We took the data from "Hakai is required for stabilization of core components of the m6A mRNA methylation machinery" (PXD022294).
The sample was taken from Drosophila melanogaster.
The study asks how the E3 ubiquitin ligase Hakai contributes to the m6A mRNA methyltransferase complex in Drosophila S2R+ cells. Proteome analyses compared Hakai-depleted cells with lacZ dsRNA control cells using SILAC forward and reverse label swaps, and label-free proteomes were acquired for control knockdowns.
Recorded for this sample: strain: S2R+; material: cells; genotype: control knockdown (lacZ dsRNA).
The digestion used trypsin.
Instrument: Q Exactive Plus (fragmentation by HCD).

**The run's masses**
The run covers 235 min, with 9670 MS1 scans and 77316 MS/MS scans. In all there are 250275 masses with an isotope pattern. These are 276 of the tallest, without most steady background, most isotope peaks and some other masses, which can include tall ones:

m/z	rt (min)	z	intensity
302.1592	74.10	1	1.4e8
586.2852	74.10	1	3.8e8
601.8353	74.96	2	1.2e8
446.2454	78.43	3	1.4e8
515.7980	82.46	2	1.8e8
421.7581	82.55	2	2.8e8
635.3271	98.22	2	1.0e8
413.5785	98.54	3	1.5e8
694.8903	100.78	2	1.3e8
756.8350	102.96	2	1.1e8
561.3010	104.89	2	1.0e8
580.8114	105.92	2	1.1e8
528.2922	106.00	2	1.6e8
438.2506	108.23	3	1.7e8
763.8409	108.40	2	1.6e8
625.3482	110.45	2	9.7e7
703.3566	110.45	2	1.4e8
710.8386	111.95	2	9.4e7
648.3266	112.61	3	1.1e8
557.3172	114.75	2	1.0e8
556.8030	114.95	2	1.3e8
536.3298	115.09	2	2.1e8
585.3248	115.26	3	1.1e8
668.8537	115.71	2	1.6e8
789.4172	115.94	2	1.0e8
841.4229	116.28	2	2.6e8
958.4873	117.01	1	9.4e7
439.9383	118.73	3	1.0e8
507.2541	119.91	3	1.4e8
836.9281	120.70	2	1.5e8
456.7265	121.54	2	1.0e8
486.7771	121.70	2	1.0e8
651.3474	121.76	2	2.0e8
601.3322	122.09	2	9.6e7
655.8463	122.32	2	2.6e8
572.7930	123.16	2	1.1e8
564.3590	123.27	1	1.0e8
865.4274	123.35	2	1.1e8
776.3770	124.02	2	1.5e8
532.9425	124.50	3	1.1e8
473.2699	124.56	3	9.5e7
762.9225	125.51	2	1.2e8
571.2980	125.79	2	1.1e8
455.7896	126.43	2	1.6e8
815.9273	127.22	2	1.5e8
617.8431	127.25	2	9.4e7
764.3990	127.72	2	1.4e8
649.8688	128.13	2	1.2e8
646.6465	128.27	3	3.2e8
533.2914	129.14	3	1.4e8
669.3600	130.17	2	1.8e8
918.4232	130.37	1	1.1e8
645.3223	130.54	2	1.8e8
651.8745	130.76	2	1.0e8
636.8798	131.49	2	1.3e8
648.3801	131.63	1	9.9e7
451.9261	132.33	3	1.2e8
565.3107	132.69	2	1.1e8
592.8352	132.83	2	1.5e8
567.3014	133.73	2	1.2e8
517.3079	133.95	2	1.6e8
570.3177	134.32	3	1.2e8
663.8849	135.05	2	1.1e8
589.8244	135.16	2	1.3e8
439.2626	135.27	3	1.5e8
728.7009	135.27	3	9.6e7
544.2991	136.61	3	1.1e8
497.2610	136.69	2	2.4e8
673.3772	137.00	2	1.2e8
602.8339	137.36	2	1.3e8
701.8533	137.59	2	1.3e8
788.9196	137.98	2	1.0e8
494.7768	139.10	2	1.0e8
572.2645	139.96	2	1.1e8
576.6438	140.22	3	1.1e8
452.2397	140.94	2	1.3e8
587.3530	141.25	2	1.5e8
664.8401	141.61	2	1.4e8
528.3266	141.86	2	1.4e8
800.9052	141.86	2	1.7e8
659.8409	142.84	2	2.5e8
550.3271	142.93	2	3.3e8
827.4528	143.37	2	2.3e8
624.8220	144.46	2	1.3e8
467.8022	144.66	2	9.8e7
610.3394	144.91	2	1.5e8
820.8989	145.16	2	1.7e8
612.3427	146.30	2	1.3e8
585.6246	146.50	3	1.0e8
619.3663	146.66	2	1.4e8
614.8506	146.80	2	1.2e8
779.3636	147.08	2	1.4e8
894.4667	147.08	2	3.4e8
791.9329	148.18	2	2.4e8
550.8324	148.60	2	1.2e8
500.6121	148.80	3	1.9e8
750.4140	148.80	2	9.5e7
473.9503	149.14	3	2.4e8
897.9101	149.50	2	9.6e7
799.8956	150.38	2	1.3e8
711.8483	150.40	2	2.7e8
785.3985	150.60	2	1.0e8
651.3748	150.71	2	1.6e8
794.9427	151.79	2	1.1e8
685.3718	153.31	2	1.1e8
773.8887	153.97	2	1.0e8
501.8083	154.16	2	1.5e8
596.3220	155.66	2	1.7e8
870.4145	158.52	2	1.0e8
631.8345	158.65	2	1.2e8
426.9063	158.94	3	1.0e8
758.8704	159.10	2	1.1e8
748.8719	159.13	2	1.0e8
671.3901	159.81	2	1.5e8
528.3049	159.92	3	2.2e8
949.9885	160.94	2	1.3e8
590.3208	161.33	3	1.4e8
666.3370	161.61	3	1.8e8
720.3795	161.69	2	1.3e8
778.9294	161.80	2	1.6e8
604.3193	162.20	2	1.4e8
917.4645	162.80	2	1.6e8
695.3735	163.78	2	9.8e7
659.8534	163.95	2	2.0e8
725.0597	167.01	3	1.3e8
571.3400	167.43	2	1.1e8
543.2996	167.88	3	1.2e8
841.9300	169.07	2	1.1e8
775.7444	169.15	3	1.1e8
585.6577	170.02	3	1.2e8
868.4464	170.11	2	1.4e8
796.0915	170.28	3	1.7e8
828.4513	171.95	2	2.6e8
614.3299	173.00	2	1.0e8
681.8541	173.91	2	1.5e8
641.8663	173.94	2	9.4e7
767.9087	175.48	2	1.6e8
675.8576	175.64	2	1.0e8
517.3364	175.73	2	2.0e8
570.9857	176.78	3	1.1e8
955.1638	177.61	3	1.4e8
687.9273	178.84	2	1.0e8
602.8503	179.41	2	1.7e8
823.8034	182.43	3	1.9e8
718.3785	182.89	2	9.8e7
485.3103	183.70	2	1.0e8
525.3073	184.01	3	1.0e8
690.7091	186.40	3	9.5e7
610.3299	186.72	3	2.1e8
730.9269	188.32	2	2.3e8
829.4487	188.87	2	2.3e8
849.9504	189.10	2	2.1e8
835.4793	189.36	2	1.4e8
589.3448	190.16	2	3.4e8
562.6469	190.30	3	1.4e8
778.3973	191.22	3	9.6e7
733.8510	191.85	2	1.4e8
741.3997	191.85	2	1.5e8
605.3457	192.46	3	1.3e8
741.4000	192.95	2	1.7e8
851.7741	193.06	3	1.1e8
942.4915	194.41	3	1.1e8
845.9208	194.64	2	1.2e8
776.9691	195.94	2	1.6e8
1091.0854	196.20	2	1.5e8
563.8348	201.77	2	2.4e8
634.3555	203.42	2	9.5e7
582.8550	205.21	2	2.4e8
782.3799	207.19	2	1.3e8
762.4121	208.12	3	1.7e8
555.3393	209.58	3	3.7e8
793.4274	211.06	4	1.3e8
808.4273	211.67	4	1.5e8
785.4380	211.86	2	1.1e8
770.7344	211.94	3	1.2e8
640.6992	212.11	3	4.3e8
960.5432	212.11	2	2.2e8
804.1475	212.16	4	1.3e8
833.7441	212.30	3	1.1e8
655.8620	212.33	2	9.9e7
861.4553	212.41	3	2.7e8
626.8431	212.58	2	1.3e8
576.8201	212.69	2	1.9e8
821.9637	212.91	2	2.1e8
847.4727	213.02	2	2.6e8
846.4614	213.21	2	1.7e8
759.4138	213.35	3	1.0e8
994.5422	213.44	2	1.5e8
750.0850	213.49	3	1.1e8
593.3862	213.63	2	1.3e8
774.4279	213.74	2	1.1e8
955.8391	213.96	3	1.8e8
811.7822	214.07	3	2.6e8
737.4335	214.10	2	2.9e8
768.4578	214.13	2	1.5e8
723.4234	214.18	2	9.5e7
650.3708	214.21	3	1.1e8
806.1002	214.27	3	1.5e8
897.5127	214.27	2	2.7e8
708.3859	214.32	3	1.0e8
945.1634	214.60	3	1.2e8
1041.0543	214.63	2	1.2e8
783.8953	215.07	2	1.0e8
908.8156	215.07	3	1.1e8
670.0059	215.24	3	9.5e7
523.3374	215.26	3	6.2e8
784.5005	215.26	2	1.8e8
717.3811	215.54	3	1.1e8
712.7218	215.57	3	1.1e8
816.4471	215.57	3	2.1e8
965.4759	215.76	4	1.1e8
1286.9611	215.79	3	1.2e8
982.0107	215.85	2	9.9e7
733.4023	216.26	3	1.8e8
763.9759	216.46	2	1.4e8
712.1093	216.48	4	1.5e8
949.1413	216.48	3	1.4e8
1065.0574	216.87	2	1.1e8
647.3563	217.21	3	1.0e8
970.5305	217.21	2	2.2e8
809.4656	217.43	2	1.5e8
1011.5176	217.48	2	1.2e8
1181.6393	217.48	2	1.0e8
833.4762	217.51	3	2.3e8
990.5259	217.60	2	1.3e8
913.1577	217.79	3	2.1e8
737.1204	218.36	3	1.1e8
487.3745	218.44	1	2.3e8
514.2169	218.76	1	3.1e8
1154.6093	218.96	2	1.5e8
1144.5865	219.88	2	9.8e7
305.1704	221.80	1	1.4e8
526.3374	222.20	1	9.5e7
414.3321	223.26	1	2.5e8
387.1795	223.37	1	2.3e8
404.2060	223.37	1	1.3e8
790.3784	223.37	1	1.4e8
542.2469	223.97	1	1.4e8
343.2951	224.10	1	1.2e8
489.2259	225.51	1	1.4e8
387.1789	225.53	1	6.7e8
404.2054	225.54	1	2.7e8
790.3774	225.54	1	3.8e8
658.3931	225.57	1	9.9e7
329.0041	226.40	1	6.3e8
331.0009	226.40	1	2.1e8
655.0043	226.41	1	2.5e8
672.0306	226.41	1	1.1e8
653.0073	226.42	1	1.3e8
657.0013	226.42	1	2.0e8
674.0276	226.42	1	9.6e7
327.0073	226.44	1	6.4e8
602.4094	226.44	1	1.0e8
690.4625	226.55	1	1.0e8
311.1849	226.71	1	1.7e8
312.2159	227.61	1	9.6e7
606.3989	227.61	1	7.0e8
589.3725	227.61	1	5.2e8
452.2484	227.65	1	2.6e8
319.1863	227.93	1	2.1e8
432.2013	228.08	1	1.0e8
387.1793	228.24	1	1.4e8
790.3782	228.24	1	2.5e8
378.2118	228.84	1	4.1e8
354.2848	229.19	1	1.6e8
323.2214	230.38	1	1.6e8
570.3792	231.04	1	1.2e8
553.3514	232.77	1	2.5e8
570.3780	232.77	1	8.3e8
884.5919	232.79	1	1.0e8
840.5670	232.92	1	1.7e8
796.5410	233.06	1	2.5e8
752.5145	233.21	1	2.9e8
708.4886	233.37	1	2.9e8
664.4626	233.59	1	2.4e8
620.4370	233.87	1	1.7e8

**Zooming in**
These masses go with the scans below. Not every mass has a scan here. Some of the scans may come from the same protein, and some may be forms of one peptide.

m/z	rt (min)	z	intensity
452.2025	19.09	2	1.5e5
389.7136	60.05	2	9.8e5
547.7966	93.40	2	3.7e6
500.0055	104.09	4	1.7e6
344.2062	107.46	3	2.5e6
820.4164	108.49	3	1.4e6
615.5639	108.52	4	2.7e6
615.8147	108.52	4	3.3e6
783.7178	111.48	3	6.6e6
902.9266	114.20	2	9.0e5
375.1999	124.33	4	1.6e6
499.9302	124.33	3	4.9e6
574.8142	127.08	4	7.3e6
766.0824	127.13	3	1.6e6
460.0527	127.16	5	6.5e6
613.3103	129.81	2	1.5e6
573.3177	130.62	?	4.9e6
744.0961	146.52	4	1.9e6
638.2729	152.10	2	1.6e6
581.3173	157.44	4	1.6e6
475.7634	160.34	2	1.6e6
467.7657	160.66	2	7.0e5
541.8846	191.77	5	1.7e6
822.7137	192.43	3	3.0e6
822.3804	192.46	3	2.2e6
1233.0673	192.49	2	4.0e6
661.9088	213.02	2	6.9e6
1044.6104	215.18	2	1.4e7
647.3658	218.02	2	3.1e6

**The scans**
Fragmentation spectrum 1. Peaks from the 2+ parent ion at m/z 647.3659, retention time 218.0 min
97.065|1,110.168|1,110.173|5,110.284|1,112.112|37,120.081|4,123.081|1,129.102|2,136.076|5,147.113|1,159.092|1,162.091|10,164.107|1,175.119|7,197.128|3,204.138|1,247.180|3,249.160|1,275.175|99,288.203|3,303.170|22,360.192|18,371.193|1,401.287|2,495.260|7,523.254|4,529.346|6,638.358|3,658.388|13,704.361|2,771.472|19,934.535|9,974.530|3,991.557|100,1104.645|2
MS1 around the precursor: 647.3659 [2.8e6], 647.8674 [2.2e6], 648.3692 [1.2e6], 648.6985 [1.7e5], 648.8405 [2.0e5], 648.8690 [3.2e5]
Peptide matches: no reliable match

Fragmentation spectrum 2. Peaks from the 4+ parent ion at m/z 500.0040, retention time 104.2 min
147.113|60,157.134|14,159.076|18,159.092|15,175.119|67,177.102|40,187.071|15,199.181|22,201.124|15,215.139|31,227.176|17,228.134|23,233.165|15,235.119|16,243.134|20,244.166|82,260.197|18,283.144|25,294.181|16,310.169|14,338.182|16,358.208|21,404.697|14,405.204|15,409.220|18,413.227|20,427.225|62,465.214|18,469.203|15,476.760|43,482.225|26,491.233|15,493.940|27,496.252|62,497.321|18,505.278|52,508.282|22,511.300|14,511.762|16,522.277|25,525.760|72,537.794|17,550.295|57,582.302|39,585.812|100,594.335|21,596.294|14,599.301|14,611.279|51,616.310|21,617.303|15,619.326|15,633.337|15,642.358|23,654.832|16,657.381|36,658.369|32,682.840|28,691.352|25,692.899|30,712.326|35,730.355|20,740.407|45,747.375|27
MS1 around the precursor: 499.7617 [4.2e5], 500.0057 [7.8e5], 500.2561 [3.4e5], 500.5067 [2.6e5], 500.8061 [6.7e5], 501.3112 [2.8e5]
Peptide matches:
  IEAHWREQLSGGQFNPK, probability 99%
Marked peaks: 147.113 = y1; 159.092 = imm W; 215.139 = a2; 243.134 = b2; 244.166 = y2; 358.208 = y3; 505.278 = y4; 525.760 = b8++; 582.302 = b9++; 616.310 = y5-NH3; 617.303 = b10-NH3++; 633.337 = y5; 682.840 = b12++; 730.355 = y7-NH3; 747.375 = y7
Likely also present: RHEVPPHVFAITDSAYR (4+), giving 175.119 = y1; 338.182 = y2; 409.220 = y3; 496.252 = y4; 522.277 = b4; 611.279 = y5; 712.326 = y6

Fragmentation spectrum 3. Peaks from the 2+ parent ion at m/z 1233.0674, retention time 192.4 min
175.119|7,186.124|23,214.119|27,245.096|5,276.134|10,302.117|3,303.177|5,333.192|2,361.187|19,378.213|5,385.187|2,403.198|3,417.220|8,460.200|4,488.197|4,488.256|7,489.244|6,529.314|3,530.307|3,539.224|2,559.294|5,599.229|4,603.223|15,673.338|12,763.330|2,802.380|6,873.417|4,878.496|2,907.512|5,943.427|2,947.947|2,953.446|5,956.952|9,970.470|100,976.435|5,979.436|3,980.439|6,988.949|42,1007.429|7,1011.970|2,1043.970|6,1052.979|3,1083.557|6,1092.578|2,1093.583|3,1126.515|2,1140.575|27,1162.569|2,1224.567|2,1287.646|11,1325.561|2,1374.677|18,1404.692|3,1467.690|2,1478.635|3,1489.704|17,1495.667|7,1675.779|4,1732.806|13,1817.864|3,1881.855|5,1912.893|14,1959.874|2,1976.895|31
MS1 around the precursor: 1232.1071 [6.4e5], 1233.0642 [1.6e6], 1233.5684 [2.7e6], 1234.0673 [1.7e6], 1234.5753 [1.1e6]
Peptide matches:
  NVFQPM[Oxidation]GWDSFGLPAENAANQR, probability 99%
Marked peaks: 175.119 = y1; 186.124 = a2; 214.119 = b2; 245.096 = internal PM[Oxidation]; 276.134 = internal FQ; 302.117 = internal PM[Oxidation]G; 303.177 = y2; 333.192 = a3; 361.187 = b3; 417.220 = y3; 488.197 = internal PM[Oxidation]GW; 488.256 = y4; 489.244 = b4; 559.294 = y5; 603.223 = internal PM[Oxidation]GWD; 673.338 = y6; 802.380 = y7; 873.417 = y8; 953.446 = y9-NH3; 956.952 = y18-CH4SO++; 970.470 = y9; 976.435 = b8; 980.439 = y18-NH3++; 988.949 = y18++; 1043.970 = y19-H2O++; 1052.979 = y19++; 1083.557 = y10; 1126.515 = y20++; 1140.575 = y11; 1287.646 = y12; 1325.561 = b11; 1374.677 = y13; 1478.635 = b13-NH3; 1489.704 = y14; 1495.667 = b13; 1675.779 = y15; 1732.806 = y16; 1912.893 = y18-CH4SO; 1959.874 = b18-H2O; 1976.895 = y18

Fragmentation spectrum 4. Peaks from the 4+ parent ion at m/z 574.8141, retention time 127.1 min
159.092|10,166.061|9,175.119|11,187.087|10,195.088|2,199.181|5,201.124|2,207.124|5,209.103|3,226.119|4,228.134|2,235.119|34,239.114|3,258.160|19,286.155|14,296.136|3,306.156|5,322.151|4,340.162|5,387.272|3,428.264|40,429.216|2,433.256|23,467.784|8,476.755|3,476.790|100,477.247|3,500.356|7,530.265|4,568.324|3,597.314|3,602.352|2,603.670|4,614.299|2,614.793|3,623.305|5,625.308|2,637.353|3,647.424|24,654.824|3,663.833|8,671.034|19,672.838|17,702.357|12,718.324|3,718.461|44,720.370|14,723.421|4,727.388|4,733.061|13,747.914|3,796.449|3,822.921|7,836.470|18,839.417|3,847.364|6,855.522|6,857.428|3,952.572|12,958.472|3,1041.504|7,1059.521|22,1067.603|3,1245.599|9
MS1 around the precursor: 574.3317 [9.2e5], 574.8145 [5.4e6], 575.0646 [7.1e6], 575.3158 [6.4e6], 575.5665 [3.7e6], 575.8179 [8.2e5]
Peptide matches:
  VWTTHPEHLKDPHAFLVLR, probability 99%
Marked peaks: 159.092 = imm W; 175.119 = y1; 207.124 = internal HP-CO; 209.103 = internal HA; 235.119 = internal HP; 239.114 = internal TH; 258.160 = a2; 286.155 = b2; 306.156 = internal PHA; 322.151 = internal TTH-H2O; 340.162 = internal TTH; 387.272 = y3; 428.264 = y7++; 476.790 = y8++; 477.247 = internal PEHL; 500.356 = y4; 597.314 = a5; 603.670 = y15+++; 625.308 = b5; 637.353 = y16+++; 647.424 = y5; 663.833 = b11-H2O++; 671.034 = y17+++; 672.838 = b11++; 718.461 = y6; 720.370 = internal PEHLKD; 723.421 = y12++; 733.061 = y18+++; 836.470 = y14++; 855.522 = y7; 952.572 = y8; 1067.603 = y9

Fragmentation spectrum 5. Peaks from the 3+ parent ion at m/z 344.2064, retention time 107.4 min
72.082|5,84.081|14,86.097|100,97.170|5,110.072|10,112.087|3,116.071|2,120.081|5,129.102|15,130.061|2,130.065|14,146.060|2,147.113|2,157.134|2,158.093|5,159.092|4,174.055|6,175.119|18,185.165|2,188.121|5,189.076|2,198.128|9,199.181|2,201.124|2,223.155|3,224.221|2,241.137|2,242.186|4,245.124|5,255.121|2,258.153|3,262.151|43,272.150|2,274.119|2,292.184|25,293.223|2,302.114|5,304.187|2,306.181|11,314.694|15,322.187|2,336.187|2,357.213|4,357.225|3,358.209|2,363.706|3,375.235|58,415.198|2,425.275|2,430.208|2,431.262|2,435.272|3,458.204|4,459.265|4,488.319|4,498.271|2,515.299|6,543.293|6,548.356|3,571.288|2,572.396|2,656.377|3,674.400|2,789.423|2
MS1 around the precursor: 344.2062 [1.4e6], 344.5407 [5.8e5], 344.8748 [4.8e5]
Peptide matches:
  LKDWLISR, probability 99%
Marked peaks: 84.081 = imm K-NH3; 86.097 = imm L/I; 112.087 = imm R-NH3; 158.093 = y1-NH3; 159.092 = imm W; 175.119 = y1; 188.121 = y3++; 201.124 = internal IS; 242.186 = b2; 245.124 = y2-NH3; 262.151 = y2; 272.150 = b4++; 274.119 = internal DW-CO; 302.114 = internal DW; 357.213 = b3; 357.225 = y3-H2O; 358.209 = y3-NH3; 375.235 = y3; 415.198 = internal DWL; 430.208 = internal KDW; 459.265 = y7++; 488.319 = y4; 515.299 = a4; 543.293 = b4; 656.377 = b5; 674.400 = y5; 789.423 = y6

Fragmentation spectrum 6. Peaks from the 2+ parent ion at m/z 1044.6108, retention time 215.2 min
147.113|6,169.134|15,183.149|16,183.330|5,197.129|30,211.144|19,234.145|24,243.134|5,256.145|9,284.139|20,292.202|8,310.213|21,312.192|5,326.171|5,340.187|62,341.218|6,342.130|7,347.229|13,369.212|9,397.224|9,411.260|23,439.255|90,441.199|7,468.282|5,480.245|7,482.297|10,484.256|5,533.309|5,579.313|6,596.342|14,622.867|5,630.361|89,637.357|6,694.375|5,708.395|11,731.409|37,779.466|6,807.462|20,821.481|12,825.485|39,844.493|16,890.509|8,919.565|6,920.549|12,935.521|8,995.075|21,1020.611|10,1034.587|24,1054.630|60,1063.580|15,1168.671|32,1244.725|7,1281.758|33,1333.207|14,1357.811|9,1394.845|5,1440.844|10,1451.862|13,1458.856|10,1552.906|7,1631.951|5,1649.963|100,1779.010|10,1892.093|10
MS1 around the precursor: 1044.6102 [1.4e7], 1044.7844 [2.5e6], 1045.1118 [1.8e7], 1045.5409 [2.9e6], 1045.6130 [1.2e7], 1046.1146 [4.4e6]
Peptide matches: no reliable match

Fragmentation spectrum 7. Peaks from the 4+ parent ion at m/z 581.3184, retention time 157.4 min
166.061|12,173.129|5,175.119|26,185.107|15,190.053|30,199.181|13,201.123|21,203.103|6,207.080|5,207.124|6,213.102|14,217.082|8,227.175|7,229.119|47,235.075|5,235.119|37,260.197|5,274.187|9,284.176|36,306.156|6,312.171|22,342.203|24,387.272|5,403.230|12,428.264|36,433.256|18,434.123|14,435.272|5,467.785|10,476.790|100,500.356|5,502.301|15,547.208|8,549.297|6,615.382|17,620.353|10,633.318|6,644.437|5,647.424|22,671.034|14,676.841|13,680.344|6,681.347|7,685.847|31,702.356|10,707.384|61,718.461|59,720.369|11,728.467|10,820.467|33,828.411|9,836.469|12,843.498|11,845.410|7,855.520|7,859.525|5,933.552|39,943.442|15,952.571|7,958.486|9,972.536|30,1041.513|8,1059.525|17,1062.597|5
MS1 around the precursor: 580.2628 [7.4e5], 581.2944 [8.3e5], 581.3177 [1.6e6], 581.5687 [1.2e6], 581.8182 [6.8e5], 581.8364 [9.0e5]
Relative to scan 4, this peptide measures about 26.02 Da heavier. The peaks in common include that scan's y5, y6, y7, y7++, y8, y8++, y14++ and y17+++. Moved by the same mass, divided by the ion's charge: scan 4's b2 to 312.171, b11++ to 685.847.
Peptide matches:
  [Delta:H(2)C(2)]-VWTTHPEHLKDPHAFLVLR, probability 85%
Marked peaks: 175.119 = y1; 284.176 = a2; 306.156 = internal PHA; 312.171 = b2; 387.272 = y3; 428.264 = y7++; 476.790 = y8++; 500.356 = y4; 633.318 = b5-H2O; 647.424 = y5; 671.034 = y17+++; 676.841 = b11-H2O++; 685.847 = b11++; 718.461 = y6; 720.369 = internal PEHLKD; 836.469 = y14++; 855.520 = y7; 952.571 = y8

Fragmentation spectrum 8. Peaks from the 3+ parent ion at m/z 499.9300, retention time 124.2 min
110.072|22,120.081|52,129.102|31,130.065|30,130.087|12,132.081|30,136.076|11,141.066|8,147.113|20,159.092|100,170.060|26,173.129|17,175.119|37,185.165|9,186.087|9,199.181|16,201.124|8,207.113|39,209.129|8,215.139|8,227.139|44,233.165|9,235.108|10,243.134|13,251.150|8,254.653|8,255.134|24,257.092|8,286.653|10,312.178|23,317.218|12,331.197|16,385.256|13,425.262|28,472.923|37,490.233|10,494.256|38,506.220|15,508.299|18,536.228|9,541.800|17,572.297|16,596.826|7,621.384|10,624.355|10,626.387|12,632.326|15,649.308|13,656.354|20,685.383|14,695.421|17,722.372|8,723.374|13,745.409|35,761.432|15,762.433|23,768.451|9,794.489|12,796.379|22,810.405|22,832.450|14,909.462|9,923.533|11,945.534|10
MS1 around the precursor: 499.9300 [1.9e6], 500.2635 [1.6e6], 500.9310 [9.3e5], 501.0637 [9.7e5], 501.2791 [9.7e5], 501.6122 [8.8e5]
Peptide matches:
  WTQHLFLM[Oxidation]LHR, probability 99%
Marked peaks: 110.072 = imm H; 120.081 = imm F; 159.092 = imm W; 175.119 = y1; 254.653 = y4-CH4SO++; 286.653 = y4++; 312.178 = y2; 425.262 = y3; 494.256 = parent-NH3+++; 508.299 = y4-CH4SO; 536.228 = b4-NH3; 541.800 = y8++; 572.297 = y4; 621.384 = y5-CH4SO; 624.355 = y10-CH4SO++; 649.308 = b5-NH3; 656.354 = y10++; 685.383 = y5; 768.451 = y6-CH4SO; 796.379 = b6-NH3; 832.450 = y6; 909.462 = b7-NH3; 945.534 = y7

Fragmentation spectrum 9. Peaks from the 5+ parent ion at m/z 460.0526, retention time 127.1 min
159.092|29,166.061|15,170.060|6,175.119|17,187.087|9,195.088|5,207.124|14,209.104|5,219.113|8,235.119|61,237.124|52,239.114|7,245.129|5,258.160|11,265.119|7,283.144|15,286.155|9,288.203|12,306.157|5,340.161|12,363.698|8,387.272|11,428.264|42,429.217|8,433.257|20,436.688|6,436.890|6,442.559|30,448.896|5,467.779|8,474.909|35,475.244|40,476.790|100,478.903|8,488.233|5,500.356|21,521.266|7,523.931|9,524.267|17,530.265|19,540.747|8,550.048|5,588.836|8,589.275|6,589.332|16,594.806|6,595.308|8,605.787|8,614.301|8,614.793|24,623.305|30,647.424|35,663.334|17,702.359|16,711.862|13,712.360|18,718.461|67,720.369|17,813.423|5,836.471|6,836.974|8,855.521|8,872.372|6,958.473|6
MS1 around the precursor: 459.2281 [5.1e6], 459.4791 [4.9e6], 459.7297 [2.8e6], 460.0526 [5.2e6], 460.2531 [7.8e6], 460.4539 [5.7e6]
Same neutral mass as scan 4, at another charge and at about the same time. Shared peaks include scan 4's y3, y4, y5, y6, y7, y7++, y8++ and y14++.
Peptide matches:
  VWTTHPEHLKDPHAFLVLR, probability 99%
Marked peaks: 159.092 = imm W; 175.119 = y1; 258.160 = a2; 286.155 = b2; 288.203 = y2; 306.157 = internal PHA; 340.161 = internal TTH; 387.272 = y3; 428.264 = y7++; 448.896 = b11+++; 476.790 = y8++; 500.356 = y4; 647.424 = y5; 712.360 = b12-H2O++; 718.461 = y6; 720.369 = internal PEHLKD; 836.471 = y14++; 836.974 = y14++ isotope; 855.521 = y7

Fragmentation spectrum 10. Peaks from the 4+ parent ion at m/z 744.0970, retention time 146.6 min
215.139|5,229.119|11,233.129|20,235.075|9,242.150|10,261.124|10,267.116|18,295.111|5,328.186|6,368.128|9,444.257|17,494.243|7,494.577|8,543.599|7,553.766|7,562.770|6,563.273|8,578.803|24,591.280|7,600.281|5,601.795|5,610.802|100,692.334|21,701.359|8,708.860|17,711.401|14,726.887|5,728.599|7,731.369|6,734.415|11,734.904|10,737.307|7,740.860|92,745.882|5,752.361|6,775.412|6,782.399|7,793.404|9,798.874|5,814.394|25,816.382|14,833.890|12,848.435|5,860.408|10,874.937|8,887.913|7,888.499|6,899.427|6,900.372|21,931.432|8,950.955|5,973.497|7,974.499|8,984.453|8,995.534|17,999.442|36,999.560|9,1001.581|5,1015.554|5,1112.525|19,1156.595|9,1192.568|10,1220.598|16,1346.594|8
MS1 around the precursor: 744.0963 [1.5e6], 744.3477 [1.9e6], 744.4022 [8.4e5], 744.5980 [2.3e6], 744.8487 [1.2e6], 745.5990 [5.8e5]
Peptide matches:
  DSQDKYYVLSM[Oxidation]FPYPSGNLHM[Oxidation]GHVR, probability 90%
Marked peaks: 233.129 = internal PY-CO; 235.075 = internal SM[Oxidation]; 261.124 = internal PY; 267.116 = internal M[Oxidation]F-CO; 295.111 = internal M[Oxidation]F; 494.243 = y13+++; 494.577 = y13+++ isotope; 553.766 = y10-NH3++; 578.803 = y11-CH4SO++; 591.280 = b10-H2O++; 600.281 = b10++; 601.795 = y11-H2O++; 610.802 = y11++; 692.334 = y12++; 708.860 = y13-CH4SO++; 737.307 = b6; 740.860 = y13++; 752.361 = y6; 782.399 = y14-CH4SO++; 814.394 = y14++; 887.913 = y15++; 899.427 = y16-CH4SO++; 900.372 = b7; 931.432 = y16++; 999.442 = b8; 1112.525 = b9; 1156.595 = y11-CH4SO; 1220.598 = y11; 1346.594 = b11

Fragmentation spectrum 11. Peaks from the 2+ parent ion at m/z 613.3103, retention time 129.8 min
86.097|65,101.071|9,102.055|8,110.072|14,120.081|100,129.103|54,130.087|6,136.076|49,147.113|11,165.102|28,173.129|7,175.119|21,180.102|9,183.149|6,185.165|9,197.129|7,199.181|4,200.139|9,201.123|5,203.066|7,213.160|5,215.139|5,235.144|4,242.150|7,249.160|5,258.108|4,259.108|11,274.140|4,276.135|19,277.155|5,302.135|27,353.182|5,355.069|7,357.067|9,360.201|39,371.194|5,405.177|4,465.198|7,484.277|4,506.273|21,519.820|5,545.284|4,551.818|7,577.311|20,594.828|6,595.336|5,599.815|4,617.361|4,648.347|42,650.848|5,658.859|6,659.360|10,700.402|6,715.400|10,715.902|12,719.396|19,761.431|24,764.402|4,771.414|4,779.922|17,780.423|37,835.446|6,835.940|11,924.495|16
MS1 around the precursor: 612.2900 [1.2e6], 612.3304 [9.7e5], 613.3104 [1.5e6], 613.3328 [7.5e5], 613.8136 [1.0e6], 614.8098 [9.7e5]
Peptide matches:
  SDVYLAAPSFR, probability 90%
Marked peaks: 86.097 = imm L/I; 120.081 = imm F; 136.076 = imm Y; 175.119 = y1; 203.066 = b2; 249.160 = internal YL-CO; 274.140 = a3; 277.155 = internal YL; 302.135 = b3; 465.198 = b4; 506.273 = y4; 577.311 = y5; 648.347 = y6; 761.431 = y7; 924.495 = y8

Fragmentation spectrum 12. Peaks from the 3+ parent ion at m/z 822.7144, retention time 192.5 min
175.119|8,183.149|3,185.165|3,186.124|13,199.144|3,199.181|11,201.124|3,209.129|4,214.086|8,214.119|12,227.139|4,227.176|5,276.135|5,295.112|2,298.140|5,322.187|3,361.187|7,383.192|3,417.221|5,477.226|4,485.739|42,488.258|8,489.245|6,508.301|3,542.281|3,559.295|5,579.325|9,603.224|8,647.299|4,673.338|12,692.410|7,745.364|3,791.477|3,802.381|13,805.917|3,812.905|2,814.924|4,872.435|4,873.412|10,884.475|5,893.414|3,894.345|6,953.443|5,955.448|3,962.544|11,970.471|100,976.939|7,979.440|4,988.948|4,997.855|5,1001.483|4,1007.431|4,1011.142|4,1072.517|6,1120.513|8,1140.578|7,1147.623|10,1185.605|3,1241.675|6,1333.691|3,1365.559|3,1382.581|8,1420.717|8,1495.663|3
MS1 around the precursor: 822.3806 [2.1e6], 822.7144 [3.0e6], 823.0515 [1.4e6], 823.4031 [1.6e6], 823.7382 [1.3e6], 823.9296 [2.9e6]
Peptide matches:
  NVFQPM[Oxidation]GWDSFGLPAENAANQR isolated at M+1, probability 80%
  NVFQPMGW[Oxidation]DSFGLPAENAANQR isolated at M+1, probability 20%
Marked peaks (first sequence): 175.119 = y1; 186.124 = a2; 214.119 = b2; 276.135 = internal FQ; 298.140 = internal PAE; 361.187 = b3; 417.221 = y3; 477.226 = y9-NH3++; 485.739 = y9++; 488.258 = y4; 489.245 = b4; 542.281 = y10++; 559.295 = y5; 603.224 = internal PM[Oxidation]GWD; 673.338 = y6; 802.381 = y7; 873.412 = y8; 953.443 = y9-NH3; 970.471 = y9; 988.948 = y18++; 1140.578 = y11; 1365.559 = b12-NH3; 1382.581 = b12; 1495.663 = b13

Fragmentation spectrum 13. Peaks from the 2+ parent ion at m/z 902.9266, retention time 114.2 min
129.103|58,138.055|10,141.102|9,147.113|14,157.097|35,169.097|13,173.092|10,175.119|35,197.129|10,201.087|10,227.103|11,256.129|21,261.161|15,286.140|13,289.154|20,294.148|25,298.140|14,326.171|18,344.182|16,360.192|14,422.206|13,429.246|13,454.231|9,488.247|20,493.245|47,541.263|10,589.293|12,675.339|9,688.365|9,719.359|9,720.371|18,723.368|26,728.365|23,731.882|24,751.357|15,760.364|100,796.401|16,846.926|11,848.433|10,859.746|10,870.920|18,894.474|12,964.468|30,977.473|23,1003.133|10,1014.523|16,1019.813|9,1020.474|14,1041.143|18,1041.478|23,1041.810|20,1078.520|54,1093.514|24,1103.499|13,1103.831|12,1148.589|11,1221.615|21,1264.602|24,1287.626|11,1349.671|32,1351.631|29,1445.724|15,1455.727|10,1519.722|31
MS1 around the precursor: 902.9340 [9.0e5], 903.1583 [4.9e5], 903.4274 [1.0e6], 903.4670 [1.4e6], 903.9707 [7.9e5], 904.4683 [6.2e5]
Peptide matches:
  GVEPASWTEQNIAQM[Oxidation]K, probability 99%
Marked peaks: 129.103 = a2; 141.102 = internal PA-CO; 147.113 = y1; 157.097 = b2; 169.097 = internal PA; 227.103 = internal EP; 256.129 = internal PAS; 286.140 = b3; 294.148 = y2; 298.140 = internal EPA; 326.171 = internal VEP; 422.206 = y3; 429.246 = y4-CH4SO; 454.231 = b5; 493.245 = y4; 541.263 = b6; 720.371 = y6; 728.365 = y13-CH4SO++; 751.357 = y13-H2O++; 760.364 = y13++; 848.433 = y7; 977.473 = y8; 1014.523 = y9-CH4SO; 1078.520 = y9; 1264.602 = y10; 1287.626 = y11-CH4SO; 1351.631 = y11; 1455.727 = y13-CH4SO; 1519.722 = y13

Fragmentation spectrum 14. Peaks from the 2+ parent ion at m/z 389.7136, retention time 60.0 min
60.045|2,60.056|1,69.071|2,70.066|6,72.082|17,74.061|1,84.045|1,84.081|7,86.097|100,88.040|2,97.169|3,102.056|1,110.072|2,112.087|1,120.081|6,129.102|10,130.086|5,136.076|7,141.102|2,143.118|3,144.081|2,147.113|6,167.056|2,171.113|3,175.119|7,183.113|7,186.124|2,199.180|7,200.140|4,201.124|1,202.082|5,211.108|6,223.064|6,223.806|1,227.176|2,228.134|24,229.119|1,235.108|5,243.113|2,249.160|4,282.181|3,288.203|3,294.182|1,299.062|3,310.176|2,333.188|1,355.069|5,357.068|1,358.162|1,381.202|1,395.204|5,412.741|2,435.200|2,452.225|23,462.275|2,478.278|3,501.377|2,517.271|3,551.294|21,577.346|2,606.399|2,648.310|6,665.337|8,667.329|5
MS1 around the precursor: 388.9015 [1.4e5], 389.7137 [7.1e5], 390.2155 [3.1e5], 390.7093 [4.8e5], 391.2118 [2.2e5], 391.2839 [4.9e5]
Peptide matches:
  LNVGGYR, probability 98%
Marked peaks: 72.082 = imm V; 86.097 = imm L/I; 112.087 = imm R-NH3; 136.076 = imm Y; 175.119 = y1; 200.140 = a2; 211.108 = b2-NH3; 228.134 = b2; 310.176 = b3-NH3; 381.202 = parent-NH3++; 395.204 = y3; 435.200 = y4-NH3; 452.225 = y4; 551.294 = y5; 648.310 = y6-NH3; 665.337 = y6

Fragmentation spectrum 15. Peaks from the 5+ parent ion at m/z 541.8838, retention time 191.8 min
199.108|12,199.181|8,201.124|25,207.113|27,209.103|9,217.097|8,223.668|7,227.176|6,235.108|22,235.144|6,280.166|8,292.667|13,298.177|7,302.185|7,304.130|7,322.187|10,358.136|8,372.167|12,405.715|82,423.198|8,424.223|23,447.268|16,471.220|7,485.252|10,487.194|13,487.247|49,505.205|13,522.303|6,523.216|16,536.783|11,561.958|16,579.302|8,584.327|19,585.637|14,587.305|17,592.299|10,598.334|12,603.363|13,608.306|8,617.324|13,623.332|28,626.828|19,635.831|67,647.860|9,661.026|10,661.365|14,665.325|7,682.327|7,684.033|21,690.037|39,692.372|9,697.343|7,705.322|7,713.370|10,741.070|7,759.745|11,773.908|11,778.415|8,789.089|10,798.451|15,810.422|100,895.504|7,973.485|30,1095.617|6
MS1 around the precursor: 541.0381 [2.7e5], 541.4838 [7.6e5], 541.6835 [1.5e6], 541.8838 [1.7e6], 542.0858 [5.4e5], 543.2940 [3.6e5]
Peptide matches: unidentified

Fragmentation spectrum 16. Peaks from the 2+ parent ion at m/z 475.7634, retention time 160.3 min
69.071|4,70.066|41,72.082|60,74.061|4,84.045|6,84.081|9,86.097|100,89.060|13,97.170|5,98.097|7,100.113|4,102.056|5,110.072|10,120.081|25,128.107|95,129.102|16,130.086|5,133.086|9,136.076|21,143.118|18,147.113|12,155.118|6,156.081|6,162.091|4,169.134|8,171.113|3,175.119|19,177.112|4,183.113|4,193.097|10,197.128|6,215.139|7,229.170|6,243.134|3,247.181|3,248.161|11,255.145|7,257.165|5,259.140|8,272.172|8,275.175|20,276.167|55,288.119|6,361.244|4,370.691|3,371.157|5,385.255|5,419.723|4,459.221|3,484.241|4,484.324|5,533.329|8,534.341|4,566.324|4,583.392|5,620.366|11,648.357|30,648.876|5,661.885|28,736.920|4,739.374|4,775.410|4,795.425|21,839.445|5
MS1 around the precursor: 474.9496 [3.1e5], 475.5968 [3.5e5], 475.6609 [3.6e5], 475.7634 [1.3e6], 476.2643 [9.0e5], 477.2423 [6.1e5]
Peptide matches:
  [Acetyl]-IFDTALTK, probability 75%
Marked peaks: 74.061 = imm T; 84.081 = imm K-NH3; 86.097 = imm L/I; 120.081 = imm F; 128.107 = a1; 129.102 = y1-H2O; 130.086 = y1-NH3; 147.113 = y1; 248.161 = y2; 275.175 = a2; 288.119 = internal DTA; 361.244 = y3; 533.329 = y5; 648.357 = y6; 795.425 = y7

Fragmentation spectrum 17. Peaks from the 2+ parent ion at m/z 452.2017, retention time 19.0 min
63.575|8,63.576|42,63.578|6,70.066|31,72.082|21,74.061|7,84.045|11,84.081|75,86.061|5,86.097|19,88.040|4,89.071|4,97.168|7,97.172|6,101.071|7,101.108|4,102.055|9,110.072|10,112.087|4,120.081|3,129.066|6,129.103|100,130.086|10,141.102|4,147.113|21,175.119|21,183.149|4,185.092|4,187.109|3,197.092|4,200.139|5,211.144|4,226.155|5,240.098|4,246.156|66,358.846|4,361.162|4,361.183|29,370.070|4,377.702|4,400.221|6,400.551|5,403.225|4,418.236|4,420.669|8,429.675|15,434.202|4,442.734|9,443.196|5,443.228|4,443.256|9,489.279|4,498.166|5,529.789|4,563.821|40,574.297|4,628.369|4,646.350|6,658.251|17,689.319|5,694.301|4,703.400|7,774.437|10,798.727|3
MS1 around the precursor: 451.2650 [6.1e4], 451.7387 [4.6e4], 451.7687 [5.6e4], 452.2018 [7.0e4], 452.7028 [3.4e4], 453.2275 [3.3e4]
Peptide matches:
  C[Nethylmaleimide]GEKDAR, probability 55%
Marked peaks: 84.045 = imm E-H2O; 84.081 = imm K-NH3; 88.040 = imm D; 101.108 = imm K; 102.055 = imm E; 112.087 = imm R-NH3; 175.119 = y1; 246.156 = y2; 361.183 = y3; 443.196 = parent-H2O++; 489.279 = y4; 658.251 = b5

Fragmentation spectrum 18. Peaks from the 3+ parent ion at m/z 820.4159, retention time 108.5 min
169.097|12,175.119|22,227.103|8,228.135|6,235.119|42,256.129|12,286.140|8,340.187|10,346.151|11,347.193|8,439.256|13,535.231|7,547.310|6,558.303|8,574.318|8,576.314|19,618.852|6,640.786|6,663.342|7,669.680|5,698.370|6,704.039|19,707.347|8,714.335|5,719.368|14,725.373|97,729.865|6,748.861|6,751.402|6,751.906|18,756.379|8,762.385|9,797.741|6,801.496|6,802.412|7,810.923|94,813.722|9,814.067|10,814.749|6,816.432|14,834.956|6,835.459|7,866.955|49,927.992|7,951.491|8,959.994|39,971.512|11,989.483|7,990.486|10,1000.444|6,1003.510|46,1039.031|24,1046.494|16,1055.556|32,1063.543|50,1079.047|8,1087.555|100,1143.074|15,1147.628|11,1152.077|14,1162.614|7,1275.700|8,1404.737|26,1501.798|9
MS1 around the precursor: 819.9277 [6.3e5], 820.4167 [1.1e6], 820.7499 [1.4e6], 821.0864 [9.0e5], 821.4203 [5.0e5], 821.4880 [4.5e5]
Against scan 13, the neutral mass is about 654.39 Da heavier. Recurring here: that scan's b3. Moved by the same mass, divided by the ion's charge: that scan's y1 to 801.496 (y6 here), y4 to 1147.628 (y9 here), y13++ to 1087.555 (y18++ here).
Peptide matches:
  GVEPASWTEQNIAQM[Oxidation]KEQLKR, probability 99%
Marked peaks: 175.119 = y1; 256.129 = internal PAS; 286.140 = b3; 574.318 = y9++; 725.373 = y18+++; 751.906 = y12++; 801.496 = y6; 814.749 = parent-NH3+++; 816.432 = y13++; 834.956 = y14-CH4SO++; 835.459 = y14-CH4SO++ isotope; 866.955 = y14++; 927.992 = y15-CH4SO++; 959.994 = y15++; 971.512 = y16-CH4SO++; 1003.510 = y16++; 1039.031 = y17++; 1055.556 = y18-CH4SO++; 1079.047 = y18-NH3++; 1087.555 = y18++; 1143.074 = b20++; 1147.628 = y9; 1152.077 = y19++

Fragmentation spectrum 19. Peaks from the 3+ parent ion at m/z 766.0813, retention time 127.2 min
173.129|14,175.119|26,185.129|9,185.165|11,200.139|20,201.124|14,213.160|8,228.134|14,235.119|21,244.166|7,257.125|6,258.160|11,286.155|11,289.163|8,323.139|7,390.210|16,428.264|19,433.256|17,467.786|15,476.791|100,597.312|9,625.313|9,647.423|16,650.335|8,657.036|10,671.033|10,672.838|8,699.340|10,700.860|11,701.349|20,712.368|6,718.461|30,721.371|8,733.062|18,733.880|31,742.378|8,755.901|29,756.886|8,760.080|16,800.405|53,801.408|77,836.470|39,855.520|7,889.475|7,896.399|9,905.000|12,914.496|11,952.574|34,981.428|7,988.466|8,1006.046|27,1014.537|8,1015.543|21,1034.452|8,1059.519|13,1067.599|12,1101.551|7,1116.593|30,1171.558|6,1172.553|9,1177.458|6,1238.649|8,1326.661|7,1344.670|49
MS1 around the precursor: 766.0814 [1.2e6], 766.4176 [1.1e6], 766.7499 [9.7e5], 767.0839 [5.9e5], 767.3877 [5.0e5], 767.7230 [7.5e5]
Same neutral mass as scan 9, at another charge and at about the same time. The peaks in common include scan 9's b2, y1, y5, y6, y7, y7++, y8++ and y14++.
Peptide matches:
  VWTTHPEHLKDPHAFLVLR, probability 99%
Marked peaks: 175.119 = y1; 185.165 = internal LV-CO; 213.160 = internal LV; 235.119 = internal HP; 258.160 = a2; 286.155 = b2; 428.264 = y7++; 476.791 = y8++; 597.312 = a5; 625.313 = b5; 647.423 = y5; 671.033 = y17+++; 672.838 = b11++; 718.461 = y6; 721.371 = b12++; 733.062 = y18+++; 760.080 = parent-H2O+++; 836.470 = y14++; 855.520 = y7; 905.000 = y15++; 952.574 = y8; 988.466 = b8; 1006.046 = y17++; 1067.599 = y9; 1101.551 = b9; 1326.661 = b11-H2O; 1344.670 = b11

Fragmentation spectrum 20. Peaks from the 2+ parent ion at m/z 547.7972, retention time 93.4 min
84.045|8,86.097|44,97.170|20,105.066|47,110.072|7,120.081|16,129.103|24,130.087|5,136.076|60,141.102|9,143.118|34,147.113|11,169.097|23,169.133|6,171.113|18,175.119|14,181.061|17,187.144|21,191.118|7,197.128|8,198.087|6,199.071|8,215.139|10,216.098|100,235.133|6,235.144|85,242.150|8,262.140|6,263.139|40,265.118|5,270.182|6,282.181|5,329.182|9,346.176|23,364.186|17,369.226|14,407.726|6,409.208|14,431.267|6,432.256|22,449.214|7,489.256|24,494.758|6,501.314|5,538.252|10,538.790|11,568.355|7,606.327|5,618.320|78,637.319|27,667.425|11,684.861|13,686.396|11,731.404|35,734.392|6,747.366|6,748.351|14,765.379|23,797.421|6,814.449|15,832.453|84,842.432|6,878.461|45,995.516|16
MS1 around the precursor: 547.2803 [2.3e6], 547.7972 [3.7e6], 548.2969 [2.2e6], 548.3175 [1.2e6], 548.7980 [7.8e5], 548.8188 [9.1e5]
Peptide matches:
  VYTIADSVAR, probability 99%
Marked peaks: 86.097 = imm L/I; 136.076 = imm Y; 143.118 = internal VA-CO; 171.113 = internal VA; 175.119 = y1; 187.144 = internal TI-CO; 197.128 = internal TI-H2O; 215.139 = internal TI; 235.144 = a2; 263.139 = b2; 265.118 = internal YT; 346.176 = b3-H2O; 364.186 = b3; 407.726 = y8-H2O++; 432.256 = y4; 489.256 = y9-H2O++; 538.790 = parent-H2O++; 618.320 = y6; 731.404 = y7; 814.449 = y8-H2O; 832.453 = y8; 995.516 = y9
Likely also present: SQIQVEFDK (2+), giving 147.113 = y1; 216.098 = b2; 262.140 = y2; 329.182 = b3; 409.208 = y3; 538.252 = y4; 637.319 = y5; 765.379 = y6; 878.461 = y7

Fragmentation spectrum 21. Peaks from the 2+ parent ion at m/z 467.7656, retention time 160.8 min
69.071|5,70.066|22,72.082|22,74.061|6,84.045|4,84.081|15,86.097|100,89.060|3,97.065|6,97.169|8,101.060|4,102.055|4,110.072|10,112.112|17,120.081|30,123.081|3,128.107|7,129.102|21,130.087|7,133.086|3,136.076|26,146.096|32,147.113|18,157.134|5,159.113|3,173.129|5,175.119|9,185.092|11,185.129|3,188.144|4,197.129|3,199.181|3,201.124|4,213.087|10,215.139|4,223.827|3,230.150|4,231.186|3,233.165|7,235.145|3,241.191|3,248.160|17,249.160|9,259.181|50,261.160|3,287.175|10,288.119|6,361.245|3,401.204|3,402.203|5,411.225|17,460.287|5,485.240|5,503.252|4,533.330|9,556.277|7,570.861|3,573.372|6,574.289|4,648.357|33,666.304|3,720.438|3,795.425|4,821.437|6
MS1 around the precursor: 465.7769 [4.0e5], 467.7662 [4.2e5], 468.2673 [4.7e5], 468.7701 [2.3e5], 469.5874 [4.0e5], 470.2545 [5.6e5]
Peptide matches:
  [Delta:H(2)C(2)]-IFDTALTK, probability 90%
Marked peaks: 74.061 = imm T; 84.081 = imm K-NH3; 86.097 = imm L/I; 112.112 = a1; 120.081 = imm F; 129.102 = y1-H2O; 130.087 = y1-NH3; 147.113 = y1; 157.134 = internal AL-CO; 185.129 = internal AL; 197.129 = internal LT-H2O; 215.139 = internal LT; 230.150 = y2-H2O; 248.160 = y2; 259.181 = a2; 287.175 = b2; 288.119 = internal DTA; 361.245 = y3; 401.204 = internal DTAL; 402.203 = b3; 485.240 = b4-H2O; 503.252 = b4; 533.330 = y5; 556.277 = b5-H2O; 574.289 = b5; 648.357 = y6; 795.425 = y7

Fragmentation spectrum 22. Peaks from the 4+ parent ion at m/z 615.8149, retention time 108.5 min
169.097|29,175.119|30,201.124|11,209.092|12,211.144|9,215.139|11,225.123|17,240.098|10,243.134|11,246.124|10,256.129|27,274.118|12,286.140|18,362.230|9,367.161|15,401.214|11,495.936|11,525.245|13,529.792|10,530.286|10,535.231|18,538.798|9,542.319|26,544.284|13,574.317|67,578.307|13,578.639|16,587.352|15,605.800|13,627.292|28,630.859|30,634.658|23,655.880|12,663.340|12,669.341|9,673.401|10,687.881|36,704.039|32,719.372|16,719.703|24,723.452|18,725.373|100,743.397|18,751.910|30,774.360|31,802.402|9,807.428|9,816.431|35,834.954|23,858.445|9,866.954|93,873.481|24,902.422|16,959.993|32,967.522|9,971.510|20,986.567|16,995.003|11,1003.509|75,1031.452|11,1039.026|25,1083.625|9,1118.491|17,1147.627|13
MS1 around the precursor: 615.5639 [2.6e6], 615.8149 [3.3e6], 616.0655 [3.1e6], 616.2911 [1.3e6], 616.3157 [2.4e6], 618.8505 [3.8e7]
Peptide matches:
  GVEPASWTEQNIAQM[Oxidation]KEQLKR isolated at M+1, probability 99%
Marked peaks: 169.097 = internal PA; 175.119 = y1; 246.124 = internal SW-CO; 256.129 = internal PAS; 274.118 = internal SW; 286.140 = b3; 529.792 = y8-H2O++; 530.286 = y8-NH3++; 538.798 = y8++; 542.319 = y9-CH4SO++; 544.284 = y18++++; 574.317 = y9++; 578.307 = y14+++; 578.639 = y14+++ isotope; 630.859 = y10++; 655.880 = y11-CH4SO++; 669.341 = y16+++; 673.401 = y5; 687.881 = y11++; 725.373 = y18+++; 743.397 = y12-NH3++; 751.910 = y12++; 807.428 = y13-H2O++; 816.431 = y13++; 834.954 = y14-CH4SO++; 858.445 = y14-NH3++; 866.954 = y14++; 959.993 = y15++; 971.510 = y16-CH4SO++; 995.003 = y16-NH3++; 1003.509 = y16++; 1039.026 = y17++; 1083.625 = y9-CH4SO; 1147.627 = y9

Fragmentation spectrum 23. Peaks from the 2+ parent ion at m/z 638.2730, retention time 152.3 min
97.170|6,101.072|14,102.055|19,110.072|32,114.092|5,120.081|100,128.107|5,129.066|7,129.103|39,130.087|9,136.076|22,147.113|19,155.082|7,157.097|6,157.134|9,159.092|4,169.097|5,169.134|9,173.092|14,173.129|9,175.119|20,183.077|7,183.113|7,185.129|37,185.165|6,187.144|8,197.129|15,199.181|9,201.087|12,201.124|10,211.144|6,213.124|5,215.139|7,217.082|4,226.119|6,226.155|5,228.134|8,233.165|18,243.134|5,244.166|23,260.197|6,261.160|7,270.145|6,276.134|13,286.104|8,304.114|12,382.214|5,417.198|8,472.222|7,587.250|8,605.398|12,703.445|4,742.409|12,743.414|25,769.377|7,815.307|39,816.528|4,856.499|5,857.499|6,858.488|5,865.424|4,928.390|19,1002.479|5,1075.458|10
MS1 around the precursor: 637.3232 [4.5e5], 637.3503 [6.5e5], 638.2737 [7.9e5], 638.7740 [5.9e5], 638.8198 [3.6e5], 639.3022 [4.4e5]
Peptide matches:
  EAFLC[Nethylmaleimide]DC[Nethylmaleimide]PK, probability 99%
Marked peaks: 102.055 = a1; 120.081 = imm F; 129.103 = y1-H2O; 130.087 = y1-NH3; 147.113 = y1; 173.092 = a2; 183.077 = b2-H2O; 201.087 = b2; 226.155 = y2-H2O; 244.166 = y2; 472.222 = y3; 587.250 = y4; 815.307 = y5; 928.390 = y6; 1075.458 = y7

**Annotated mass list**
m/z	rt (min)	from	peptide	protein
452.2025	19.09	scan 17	C[Nethylmaleimide]GEKDAR (uncertain)	LeuRS-m, if the peptide is right
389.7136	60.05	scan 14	LNVGGYR	LeuRS-m
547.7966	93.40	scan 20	VYTIADSVAR	LeuRS-m
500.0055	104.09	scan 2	IEAHWREQLSGGQFNPK	LeuRS-m
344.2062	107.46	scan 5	LKDWLISR	LeuRS-m
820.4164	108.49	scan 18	GVEPASWTEQNIAQM[Oxidation]KEQLKR	LeuRS-m
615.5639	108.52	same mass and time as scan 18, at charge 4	GVEPASWTEQNIAQM[Oxidation]KEQLKR	LeuRS-m
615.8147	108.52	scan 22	GVEPASWTEQNIAQM[Oxidation]KEQLKR isolated at M+1	LeuRS-m
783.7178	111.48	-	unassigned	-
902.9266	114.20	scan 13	GVEPASWTEQNIAQM[Oxidation]K	LeuRS-m
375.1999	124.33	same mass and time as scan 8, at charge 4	WTQHLFLM[Oxidation]LHR	LeuRS-m
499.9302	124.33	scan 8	WTQHLFLM[Oxidation]LHR	LeuRS-m
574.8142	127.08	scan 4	VWTTHPEHLKDPHAFLVLR	LeuRS-m
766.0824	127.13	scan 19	VWTTHPEHLKDPHAFLVLR	LeuRS-m
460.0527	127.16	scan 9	VWTTHPEHLKDPHAFLVLR	LeuRS-m
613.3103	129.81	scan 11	SDVYLAAPSFR	LeuRS-m
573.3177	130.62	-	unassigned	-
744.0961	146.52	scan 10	DSQDKYYVLSM[Oxidation]FPYPSGNLHM[Oxidation]GHVR	LeuRS-m
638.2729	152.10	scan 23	EAFLC[Nethylmaleimide]DC[Nethylmaleimide]PK	LeuRS-m
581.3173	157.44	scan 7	[Delta:H(2)C(2)]-VWTTHPEHLKDPHAFLVLR	LeuRS-m
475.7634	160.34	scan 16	[Acetyl]-IFDTALTK (uncertain)	LeuRS-m, if the peptide is right
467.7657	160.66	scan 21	[Delta:H(2)C(2)]-IFDTALTK	LeuRS-m
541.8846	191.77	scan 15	unassigned	-
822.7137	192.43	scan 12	NVFQPM[Oxidation]GWDSFGLPAENAANQR isolated at M+1 (site uncertain)	LeuRS-m
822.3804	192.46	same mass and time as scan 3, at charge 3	NVFQPM[Oxidation]GWDSFGLPAENAANQR	LeuRS-m
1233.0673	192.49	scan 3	NVFQPM[Oxidation]GWDSFGLPAENAANQR	LeuRS-m
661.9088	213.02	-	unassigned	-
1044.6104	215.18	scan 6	unassigned	-
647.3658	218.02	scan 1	unassigned	-

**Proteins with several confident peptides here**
- Scans 2, 3, 4, 5, 7, 8, 9, 10, 11, 12, 13, 14, 18, 19, 20, 21, 22 and 23: 13 peptides of leucine--tRNA ligase (LeuRS-m, Q9VZ82). These scans cover residues 42-93, 101-143, 164-174, 275-293, 332-342, 385-391, 396-403, 441-449 and 484-491 of its 869 residues. Scans 16 and 17 may belong here too.